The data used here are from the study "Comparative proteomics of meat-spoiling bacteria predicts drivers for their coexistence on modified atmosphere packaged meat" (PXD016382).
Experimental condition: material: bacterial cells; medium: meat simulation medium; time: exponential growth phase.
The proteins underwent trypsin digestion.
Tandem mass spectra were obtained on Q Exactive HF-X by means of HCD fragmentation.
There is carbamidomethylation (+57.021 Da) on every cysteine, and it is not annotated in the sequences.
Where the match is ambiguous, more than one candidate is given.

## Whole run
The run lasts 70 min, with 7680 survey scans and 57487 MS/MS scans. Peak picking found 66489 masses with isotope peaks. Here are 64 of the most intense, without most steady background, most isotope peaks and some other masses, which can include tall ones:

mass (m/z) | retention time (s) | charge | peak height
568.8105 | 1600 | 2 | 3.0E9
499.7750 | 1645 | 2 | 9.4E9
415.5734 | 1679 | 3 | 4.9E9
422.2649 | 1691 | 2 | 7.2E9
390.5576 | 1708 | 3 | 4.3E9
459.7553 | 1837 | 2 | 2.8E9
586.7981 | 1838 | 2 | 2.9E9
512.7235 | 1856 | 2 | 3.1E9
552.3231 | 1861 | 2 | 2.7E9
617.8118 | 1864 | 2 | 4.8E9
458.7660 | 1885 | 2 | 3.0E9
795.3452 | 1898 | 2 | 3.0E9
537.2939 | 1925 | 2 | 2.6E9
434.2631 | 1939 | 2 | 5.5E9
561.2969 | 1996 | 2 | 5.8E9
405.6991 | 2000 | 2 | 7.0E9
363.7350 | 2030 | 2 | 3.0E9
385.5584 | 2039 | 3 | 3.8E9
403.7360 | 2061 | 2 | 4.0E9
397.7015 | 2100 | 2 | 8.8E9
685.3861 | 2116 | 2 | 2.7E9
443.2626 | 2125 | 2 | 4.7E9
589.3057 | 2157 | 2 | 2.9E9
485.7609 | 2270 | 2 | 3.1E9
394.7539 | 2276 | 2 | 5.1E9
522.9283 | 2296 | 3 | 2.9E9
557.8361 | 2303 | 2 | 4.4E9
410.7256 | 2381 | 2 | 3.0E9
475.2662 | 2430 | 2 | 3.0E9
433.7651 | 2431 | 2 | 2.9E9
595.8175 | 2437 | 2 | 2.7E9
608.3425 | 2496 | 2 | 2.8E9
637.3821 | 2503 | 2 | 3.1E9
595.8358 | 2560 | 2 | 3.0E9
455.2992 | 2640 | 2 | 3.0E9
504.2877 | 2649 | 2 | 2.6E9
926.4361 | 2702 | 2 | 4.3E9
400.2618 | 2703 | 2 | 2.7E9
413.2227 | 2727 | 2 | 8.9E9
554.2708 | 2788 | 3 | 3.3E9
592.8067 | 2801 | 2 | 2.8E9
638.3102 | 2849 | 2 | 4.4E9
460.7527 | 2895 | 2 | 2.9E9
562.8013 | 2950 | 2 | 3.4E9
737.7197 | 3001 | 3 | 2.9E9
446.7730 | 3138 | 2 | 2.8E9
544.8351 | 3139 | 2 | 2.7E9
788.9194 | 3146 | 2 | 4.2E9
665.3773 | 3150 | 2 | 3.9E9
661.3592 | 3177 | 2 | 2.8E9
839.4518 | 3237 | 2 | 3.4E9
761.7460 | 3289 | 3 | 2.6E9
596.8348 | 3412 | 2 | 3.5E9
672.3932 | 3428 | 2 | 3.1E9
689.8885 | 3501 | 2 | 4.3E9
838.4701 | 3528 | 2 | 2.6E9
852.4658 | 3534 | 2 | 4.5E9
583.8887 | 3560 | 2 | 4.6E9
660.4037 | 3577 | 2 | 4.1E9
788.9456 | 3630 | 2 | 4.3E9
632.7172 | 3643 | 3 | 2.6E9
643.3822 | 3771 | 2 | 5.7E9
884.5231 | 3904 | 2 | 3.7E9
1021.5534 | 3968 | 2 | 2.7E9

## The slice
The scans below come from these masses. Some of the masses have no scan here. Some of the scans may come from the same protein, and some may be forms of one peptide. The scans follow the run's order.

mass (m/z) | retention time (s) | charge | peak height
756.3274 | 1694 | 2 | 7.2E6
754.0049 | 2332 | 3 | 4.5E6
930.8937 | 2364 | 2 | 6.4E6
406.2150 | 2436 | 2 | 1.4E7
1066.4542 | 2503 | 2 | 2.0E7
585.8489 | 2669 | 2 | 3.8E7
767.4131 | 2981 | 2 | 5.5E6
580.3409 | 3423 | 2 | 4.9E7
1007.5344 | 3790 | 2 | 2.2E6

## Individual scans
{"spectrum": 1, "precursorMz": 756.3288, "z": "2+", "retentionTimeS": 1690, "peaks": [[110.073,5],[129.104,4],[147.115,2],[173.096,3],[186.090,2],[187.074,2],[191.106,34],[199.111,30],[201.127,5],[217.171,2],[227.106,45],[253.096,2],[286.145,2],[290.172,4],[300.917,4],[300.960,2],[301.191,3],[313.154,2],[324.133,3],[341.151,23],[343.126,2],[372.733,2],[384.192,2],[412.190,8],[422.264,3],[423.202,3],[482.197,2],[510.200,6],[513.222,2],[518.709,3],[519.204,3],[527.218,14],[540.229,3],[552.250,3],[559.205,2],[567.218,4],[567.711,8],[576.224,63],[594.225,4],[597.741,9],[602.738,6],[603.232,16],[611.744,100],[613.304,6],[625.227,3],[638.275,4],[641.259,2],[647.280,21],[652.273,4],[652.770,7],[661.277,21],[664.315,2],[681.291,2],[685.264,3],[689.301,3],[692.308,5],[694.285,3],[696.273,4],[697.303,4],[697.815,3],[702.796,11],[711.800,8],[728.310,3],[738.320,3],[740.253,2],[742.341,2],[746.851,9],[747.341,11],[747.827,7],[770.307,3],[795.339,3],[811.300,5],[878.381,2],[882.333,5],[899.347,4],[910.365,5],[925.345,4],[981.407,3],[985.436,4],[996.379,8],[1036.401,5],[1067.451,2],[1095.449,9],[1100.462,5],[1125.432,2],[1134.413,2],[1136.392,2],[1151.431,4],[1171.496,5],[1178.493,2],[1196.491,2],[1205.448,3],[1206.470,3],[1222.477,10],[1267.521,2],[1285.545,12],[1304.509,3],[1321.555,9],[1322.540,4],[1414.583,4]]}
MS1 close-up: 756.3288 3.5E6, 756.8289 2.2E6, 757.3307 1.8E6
Best candidate: PENADNEEHDAVTA, 99%
From: L-cystine uptake protein TcyP (tcyP, A0A1D2LA13)
Fragment matches: 110.073 -> imm. H; 173.096 -> y2-18; 186.090 -> internal-NA; 187.074 -> internal-AD; 191.106 -> y2; 199.111 -> a2; 201.127 -> internal-VT; 227.106 -> b2; 253.096 -> internal-HD; 286.145 -> internal-DAV; 290.172 -> y3; 313.154 -> a3; 324.133 -> internal-HDA; 341.151 -> b3; 384.192 -> a4; 412.190 -> b4; 423.202 -> internal-HDAV; 510.200 -> internal-NEEH; 518.709 -> b9^2; 527.218 -> b5; 567.218 -> b10-18^2; 567.711 -> b10-17^2; 576.224 -> b10^2; 602.738 -> b11-18^2; 603.232 -> b11-17^2; 611.744 -> b11^2; 613.304 -> y6; 641.259 -> b6; 652.273 -> b12-18^2; 652.770 -> b12-17^2; 661.277 -> b12^2; 702.796 -> b13-18^2; 711.800 -> b13^2; 742.341 -> y7; 770.307 -> b7; 882.333 -> b8-17; 899.347 -> b8; 985.436 -> y9; 1036.401 -> b9; 1100.462 -> y10; 1134.413 -> b10-17; 1151.431 -> b10; 1171.496 -> y11; 1205.448 -> b11-17; 1222.477 -> b11; 1267.521 -> y12-18; 1285.545 -> y12; 1304.509 -> b12-17; 1321.555 -> b12; 1414.583 -> y13

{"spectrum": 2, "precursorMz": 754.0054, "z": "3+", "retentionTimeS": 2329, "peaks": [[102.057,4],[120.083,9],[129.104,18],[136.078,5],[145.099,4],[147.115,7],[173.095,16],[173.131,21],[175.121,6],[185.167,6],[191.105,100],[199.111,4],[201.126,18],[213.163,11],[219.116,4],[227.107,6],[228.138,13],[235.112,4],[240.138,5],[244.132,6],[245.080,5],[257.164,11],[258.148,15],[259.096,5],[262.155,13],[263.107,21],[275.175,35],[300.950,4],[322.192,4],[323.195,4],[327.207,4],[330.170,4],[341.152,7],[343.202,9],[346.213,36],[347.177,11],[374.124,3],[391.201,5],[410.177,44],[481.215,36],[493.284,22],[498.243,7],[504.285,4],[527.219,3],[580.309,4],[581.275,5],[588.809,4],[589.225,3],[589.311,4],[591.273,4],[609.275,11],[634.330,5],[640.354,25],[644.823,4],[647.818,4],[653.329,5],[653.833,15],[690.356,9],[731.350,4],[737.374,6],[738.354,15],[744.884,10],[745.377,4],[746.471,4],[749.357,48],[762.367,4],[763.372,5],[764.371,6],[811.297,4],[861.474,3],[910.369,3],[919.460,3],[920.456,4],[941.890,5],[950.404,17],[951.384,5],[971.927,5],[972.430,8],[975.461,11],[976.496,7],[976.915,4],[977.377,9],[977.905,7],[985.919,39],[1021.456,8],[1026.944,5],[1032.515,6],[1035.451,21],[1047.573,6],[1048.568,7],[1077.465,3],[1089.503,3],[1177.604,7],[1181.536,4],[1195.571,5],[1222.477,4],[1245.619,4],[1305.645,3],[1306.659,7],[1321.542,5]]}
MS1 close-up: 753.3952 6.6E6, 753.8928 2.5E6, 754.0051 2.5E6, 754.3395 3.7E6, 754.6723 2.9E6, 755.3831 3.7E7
Relative to scan 1, the neutral mass is about 748.35 Da heavier. Shared peaks include scan 1's y2. Moved by the same mass, divided by the ion's charge: scan 1's b2 to 975.461 (b9 here), b3 to 1089.503 (b10 here), b10^2 to 950.404 (b17^2 here), b11^2 to 985.919 (b18^2 here), b12^2 to 1035.451 (b19^2 here).
Best candidate: KVDGSFDPENADNEEHDAVTA, 90%
From: L-cystine uptake protein TcyP (tcyP, A0A1D2LA13)
Fragment matches: 102.057 -> imm. E; 120.083 -> imm. F; 173.095 -> y2-18; 191.105 -> y2; 244.132 -> b5^2; 341.152 -> internal-PEN; 343.202 -> b3; 527.219 -> internal-PENAD; 634.330 -> b6; 731.350 -> b7-18; 749.357 -> b7; 941.890 -> b17-17^2; 950.404 -> b17^2; 975.461 -> b9; 976.915 -> b18-18^2; 985.919 -> b18^2; 1026.944 -> b19-17^2; 1035.451 -> b19^2; 1077.465 -> b20-17^2; 1089.503 -> b10

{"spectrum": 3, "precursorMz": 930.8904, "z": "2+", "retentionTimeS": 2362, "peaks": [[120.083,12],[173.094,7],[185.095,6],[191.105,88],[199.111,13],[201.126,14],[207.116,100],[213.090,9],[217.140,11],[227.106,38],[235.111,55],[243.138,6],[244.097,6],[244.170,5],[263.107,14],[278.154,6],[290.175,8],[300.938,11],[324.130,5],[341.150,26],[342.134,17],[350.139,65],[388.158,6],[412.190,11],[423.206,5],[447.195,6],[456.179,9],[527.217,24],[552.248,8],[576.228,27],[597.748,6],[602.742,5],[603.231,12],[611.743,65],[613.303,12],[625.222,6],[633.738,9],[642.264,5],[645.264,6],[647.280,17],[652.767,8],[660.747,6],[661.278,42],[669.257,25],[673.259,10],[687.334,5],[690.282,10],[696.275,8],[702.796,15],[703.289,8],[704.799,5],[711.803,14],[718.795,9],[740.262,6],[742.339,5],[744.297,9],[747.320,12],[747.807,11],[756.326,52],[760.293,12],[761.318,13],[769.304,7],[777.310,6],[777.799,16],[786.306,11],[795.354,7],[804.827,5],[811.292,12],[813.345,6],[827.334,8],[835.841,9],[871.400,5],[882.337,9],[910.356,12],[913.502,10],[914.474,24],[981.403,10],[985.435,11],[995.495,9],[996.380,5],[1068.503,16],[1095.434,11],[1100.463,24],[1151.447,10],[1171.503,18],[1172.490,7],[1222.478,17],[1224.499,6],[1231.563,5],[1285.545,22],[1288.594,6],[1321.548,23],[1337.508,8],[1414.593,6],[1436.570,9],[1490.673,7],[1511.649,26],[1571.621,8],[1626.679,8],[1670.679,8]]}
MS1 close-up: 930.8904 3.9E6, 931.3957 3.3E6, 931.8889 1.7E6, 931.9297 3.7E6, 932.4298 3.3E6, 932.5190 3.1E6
Against scan 1, the neutral mass is about 349.12 Da heavier. Recurring here: scan 1's y2, y3, y6, y9, y10, y11, y12 and y13. Moved by the same mass, divided by the ion's charge: scan 1's b3 to 690.282 (b6 here), b4 to 761.318 (b7 here), b11 to 1571.621 (b14 here), b11^2 to 786.306 (b14^2 here), b12 to 1670.679 (b15 here).
Best candidate: SFDPENADNEEHDAVTA, 99%
From: L-cystine uptake protein TcyP (tcyP, A0A1D2LA13)
Fragment matches: 120.083 -> imm. F; 173.094 -> y2-18; 185.095 -> internal-DP-28; 191.105 -> y2; 199.111 -> internal-PE-28; 201.126 -> internal-VT; 207.116 -> a2; 213.090 -> internal-DP; 227.106 -> internal-PE; 235.111 -> b2; 244.097 -> internal-EN; 263.107 -> internal-FD; 290.175 -> y3; 341.150 -> internal-PEN; 342.134 -> internal-DPE; 350.139 -> b3; 412.190 -> internal-PENA; 423.206 -> internal-HDAV; 447.195 -> b4; 456.179 -> internal-DPEN; 527.217 -> internal-PENAD; 613.303 -> y6; 673.259 -> b6-17; 690.282 -> b6; 744.297 -> b7-17; 747.320 -> y14-18^2; 747.807 -> y14-17^2; 756.326 -> y14^2; 761.318 -> b7; 777.310 -> b14-18^2; 777.799 -> b14-17^2; 786.306 -> b14^2; 804.827 -> y15-18^2; 827.334 -> b15-17^2; 835.841 -> b15^2; 871.400 -> y8; 985.435 -> y9; 1100.463 -> y10; 1171.503 -> y11; 1285.545 -> y12; 1414.593 -> y13; 1511.649 -> y14; 1571.621 -> b14; 1626.679 -> y15; 1670.679 -> b15

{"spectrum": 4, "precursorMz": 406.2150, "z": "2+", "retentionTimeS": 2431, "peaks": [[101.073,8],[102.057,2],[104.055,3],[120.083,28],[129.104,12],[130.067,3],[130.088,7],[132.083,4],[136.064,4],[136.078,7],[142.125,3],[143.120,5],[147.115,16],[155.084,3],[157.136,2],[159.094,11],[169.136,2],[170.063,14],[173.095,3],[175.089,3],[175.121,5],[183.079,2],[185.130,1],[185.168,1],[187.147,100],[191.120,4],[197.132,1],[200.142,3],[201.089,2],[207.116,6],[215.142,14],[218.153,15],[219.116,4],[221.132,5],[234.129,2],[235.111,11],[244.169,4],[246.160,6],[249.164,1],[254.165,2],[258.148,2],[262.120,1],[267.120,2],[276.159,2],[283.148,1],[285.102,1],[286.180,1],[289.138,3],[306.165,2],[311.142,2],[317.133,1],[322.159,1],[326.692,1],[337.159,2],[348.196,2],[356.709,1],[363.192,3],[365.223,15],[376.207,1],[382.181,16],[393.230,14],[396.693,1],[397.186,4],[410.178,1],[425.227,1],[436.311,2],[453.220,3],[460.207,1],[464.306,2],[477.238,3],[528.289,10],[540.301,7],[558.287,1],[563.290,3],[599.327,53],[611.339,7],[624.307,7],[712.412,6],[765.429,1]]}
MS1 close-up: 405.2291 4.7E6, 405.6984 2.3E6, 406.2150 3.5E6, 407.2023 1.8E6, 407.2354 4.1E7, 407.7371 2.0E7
Best candidate: EAAFFAR, 90%
From: L-cystine uptake protein TcyP (tcyP, A0A1D2LA13)
Fragment matches: 102.057 -> a1; 120.083 -> imm. F; 173.095 -> a2; 175.121 -> y1; 183.079 -> b2-18; 201.089 -> b2; 246.160 -> y2; 376.207 -> y3-17; 393.230 -> y3; 540.301 -> y4; 611.339 -> y5

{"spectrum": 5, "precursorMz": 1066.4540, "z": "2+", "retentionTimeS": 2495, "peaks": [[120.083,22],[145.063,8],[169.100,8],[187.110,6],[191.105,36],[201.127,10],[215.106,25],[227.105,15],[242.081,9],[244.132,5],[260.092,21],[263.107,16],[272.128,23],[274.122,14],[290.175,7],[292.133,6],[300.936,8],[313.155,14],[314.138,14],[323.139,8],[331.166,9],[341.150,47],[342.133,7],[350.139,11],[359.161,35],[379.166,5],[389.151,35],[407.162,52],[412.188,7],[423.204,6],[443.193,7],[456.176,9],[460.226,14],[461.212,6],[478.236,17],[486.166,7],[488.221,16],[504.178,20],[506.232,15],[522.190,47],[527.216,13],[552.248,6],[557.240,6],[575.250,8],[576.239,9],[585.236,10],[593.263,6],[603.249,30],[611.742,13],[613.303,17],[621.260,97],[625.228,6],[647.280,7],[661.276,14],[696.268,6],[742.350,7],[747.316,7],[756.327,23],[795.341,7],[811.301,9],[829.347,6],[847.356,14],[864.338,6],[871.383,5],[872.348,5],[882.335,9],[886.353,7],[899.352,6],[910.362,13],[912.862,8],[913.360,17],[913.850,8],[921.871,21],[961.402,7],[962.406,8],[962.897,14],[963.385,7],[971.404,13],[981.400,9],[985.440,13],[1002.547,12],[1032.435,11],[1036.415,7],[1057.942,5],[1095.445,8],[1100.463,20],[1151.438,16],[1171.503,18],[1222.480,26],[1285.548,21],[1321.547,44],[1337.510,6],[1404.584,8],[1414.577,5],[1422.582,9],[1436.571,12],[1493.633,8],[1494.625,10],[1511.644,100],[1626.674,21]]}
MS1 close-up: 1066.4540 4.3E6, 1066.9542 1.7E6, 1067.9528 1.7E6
Against scan 2, the neutral mass is about 128.10 Da lighter. The peaks in common include that scan's y2. Shifted by that mass: that scan's b3 to 215.106 (b2 here), b6 to 506.232 (b5 here), b7 to 621.260 (b6 here), b9 to 847.356 (b8 here), b10 to 961.402 (b9 here).
Best candidate: VDGSFDPENADNEEHDAVTA, 99%
From: L-cystine uptake protein TcyP (tcyP, A0A1D2LA13)
Fragment matches: 120.083 -> imm. F; 145.063 -> internal-GS; 187.110 -> a2; 191.105 -> y2; 201.127 -> internal-VT; 215.106 -> b2; 227.105 -> internal-PE; 242.081 -> internal-DGS-18; 244.132 -> a3; 260.092 -> internal-DGS; 263.107 -> internal-FD; 272.128 -> b3; 274.122 -> internal-GSF-18; 290.175 -> y3; 292.133 -> internal-GSF; 331.166 -> a4; 341.150 -> b4-18; 342.133 -> internal-DPE; 350.139 -> internal-SFD; 359.161 -> b4; 407.162 -> internal-DGSF; 412.188 -> internal-PENA; 423.204 -> internal-HDAV; 456.176 -> internal-DPEN; 478.236 -> a5; 488.221 -> b5-18; 506.232 -> b5; 527.216 -> internal-PENAD; 593.263 -> a6; 603.249 -> b6-18; 613.303 -> y6; 621.260 -> b6; 742.350 -> y7; 747.316 -> y14-18^2; 756.327 -> y14^2; 829.347 -> b8-18; 847.356 -> b8; 886.353 -> b16^2; 912.862 -> b17-18^2; 913.360 -> b17-17^2; 921.871 -> b17^2; 961.402 -> b9; 962.406 -> b18-18^2; 962.897 -> b18-17^2; 971.404 -> b18^2; 985.440 -> y9; 1032.435 -> b10; 1057.942 -> p-17^2; 1100.463 -> y10; 1171.503 -> y11; 1285.548 -> y12; 1493.633 -> y14-18; 1494.625 -> y14-17; 1511.644 -> y14; 1626.674 -> y15

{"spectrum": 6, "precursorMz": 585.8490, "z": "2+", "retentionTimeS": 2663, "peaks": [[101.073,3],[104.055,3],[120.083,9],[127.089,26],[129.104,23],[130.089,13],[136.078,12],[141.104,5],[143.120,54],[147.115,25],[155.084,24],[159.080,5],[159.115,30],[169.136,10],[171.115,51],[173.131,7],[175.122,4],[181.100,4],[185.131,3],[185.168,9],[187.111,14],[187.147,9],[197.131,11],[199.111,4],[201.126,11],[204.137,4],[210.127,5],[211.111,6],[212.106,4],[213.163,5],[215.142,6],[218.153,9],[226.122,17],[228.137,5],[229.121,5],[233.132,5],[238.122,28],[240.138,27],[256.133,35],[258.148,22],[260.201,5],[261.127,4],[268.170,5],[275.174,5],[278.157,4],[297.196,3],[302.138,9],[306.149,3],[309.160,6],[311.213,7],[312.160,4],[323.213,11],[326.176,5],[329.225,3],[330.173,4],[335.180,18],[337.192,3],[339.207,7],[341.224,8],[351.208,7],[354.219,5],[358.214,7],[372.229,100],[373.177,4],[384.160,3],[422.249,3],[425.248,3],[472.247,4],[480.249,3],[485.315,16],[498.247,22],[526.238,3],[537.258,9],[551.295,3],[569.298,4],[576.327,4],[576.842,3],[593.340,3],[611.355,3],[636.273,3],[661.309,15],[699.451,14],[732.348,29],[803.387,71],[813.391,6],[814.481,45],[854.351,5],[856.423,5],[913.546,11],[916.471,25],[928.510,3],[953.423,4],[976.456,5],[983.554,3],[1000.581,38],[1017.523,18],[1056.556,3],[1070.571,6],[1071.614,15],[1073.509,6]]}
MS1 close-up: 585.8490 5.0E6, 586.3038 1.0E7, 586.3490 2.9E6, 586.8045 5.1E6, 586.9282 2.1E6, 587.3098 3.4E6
Best candidate: VASVDLTLPQK, 99%
From: L-cystine uptake protein TcyP (tcyP, A0A1D2LA13)
Fragment matches: 101.073 -> imm. Q; 129.104 -> y1-18; 130.089 -> y1-17; 143.120 -> a2; 147.115 -> y1; 171.115 -> b2; 240.138 -> b3-18; 258.148 -> b3; 275.174 -> y2; 302.138 -> internal-SVD; 312.160 -> internal-DLT-18; 330.173 -> internal-DLT; 339.207 -> b4-18; 341.224 -> y6-18^2; 354.219 -> y3-18; 372.229 -> y3; 373.177 -> internal-ASVD; 472.247 -> b5; 485.315 -> y4; 576.842 -> p-18^2; 699.451 -> y6; 814.481 -> y7; 913.546 -> y8; 983.554 -> y9-17; 1000.581 -> y9; 1071.614 -> y10
Likely co-fragmented peptide: GPTIAAYYGMK, 2+, precursor 586.31. Ions: 155.084 -> b2; 256.133 -> b3; 278.157 -> y2; 335.180 -> y3; 498.247 -> y4; 661.309 -> y5; 732.348 -> y6; 803.387 -> y7; 916.471 -> y8; 1017.523 -> y9

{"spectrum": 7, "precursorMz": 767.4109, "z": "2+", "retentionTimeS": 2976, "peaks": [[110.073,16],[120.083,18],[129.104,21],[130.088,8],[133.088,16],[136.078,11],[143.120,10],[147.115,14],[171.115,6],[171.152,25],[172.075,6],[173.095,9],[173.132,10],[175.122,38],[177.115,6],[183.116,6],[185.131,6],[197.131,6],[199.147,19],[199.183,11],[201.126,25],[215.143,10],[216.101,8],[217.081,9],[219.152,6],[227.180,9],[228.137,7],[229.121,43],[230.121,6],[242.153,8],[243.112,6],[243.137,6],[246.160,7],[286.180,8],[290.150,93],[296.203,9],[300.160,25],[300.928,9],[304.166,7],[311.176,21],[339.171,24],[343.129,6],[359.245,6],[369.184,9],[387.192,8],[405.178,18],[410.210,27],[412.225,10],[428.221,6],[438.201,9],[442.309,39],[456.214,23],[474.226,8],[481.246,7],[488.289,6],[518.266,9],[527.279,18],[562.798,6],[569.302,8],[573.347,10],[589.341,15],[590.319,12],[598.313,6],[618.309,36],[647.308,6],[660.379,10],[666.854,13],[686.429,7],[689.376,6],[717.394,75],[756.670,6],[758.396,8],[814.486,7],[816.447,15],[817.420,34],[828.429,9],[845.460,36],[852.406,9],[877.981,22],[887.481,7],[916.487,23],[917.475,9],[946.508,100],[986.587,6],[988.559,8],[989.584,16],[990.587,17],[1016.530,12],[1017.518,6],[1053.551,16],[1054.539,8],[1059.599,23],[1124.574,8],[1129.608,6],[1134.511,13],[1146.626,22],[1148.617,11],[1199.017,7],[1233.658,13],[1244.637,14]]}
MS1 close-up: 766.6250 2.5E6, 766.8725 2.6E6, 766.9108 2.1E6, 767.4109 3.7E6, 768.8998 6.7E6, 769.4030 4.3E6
Best candidate: LDASSITQGATELAR selected as M+1, 99%
From: L-cystine uptake protein TcyP (tcyP, A0A1D2LA13)
Fragment matches: 175.122 -> y1; 201.126 -> a2; 229.121 -> b2; 246.160 -> y2; 300.160 -> b3; 359.245 -> y3; 369.184 -> b4-18; 387.192 -> b4; 456.214 -> b5-18; 474.226 -> b5; 488.289 -> y4; 569.302 -> b6-18; 589.341 -> y5; 660.379 -> y6; 717.394 -> y7; 758.396 -> p-17^2; 828.429 -> y8-17; 845.460 -> y8; 946.508 -> y9; 1059.599 -> y10; 1129.608 -> y11-17; 1146.626 -> y11; 1233.658 -> y12

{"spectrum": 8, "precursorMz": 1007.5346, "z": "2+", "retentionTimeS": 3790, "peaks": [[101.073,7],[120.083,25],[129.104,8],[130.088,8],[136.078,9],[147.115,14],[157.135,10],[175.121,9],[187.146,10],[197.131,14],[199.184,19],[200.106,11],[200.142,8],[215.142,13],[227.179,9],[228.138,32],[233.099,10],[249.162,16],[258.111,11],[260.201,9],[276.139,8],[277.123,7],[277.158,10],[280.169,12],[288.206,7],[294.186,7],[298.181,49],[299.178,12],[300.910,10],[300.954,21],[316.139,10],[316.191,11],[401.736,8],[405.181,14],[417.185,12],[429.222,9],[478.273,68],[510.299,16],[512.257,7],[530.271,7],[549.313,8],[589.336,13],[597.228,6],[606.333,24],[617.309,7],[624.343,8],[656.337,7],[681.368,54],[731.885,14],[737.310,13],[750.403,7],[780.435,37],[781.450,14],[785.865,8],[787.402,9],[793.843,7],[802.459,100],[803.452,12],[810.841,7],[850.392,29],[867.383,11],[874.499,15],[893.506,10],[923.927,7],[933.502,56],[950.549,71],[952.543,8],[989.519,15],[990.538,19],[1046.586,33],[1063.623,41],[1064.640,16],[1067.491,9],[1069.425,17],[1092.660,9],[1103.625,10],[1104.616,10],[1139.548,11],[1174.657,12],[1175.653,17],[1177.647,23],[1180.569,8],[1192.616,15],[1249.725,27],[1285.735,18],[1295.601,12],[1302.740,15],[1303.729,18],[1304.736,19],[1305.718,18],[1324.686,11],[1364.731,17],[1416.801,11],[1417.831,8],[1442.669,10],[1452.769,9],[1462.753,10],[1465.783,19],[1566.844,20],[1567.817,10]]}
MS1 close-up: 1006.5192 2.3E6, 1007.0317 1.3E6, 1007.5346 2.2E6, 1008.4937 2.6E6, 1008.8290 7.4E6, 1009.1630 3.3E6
Best candidate: ITTMTTDWLGLVGNSYIK selected as M+1, 99%
From: L-cystine uptake protein TcyP (tcyP, A0A1D2LA13)
Fragment matches: 129.104 -> y1-18; 130.088 -> y1-17; 136.078 -> imm. Y; 147.115 -> y1; 187.146 -> a2; 197.131 -> b2-18; 215.142 -> b2; 260.201 -> y2; 298.181 -> b3-18; 316.191 -> b3; 429.222 -> b4-18; 510.299 -> y4; 530.271 -> b5-18; 606.333 -> y5-18; 624.343 -> y5; 681.368 -> y6; 780.435 -> y7; 893.506 -> y8; 933.502 -> y9-17; 950.549 -> y9; 1046.586 -> y10-17; 1063.623 -> y10; 1249.725 -> y11; 1364.731 -> y12; 1465.783 -> y13; 1566.844 -> y14

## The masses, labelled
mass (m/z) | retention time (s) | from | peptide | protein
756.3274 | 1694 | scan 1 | PENADNEEHDAVTA | tcyP
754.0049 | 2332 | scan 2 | KVDGSFDPENADNEEHDAVTA | tcyP
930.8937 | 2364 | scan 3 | SFDPENADNEEHDAVTA | tcyP
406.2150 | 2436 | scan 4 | EAAFFAR | tcyP
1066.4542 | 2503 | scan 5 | VDGSFDPENADNEEHDAVTA | tcyP
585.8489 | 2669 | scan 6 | VASVDLTLPQK | tcyP
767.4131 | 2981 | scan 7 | LDASSITQGATELAR selected as M+1 | tcyP
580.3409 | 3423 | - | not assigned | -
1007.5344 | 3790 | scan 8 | ITTMTTDWLGLVGNSYIK selected as M+1 | tcyP

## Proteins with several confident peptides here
- Scans 1, 2, 3, 4, 5, 6, 7 and 8: 8 peptides of L-cystine uptake protein TcyP (tcyP, A0A1D2LA13). These scans cover residues 58-75, 133-147, 155-165, 210-216 and 440-460 of its 460 residues.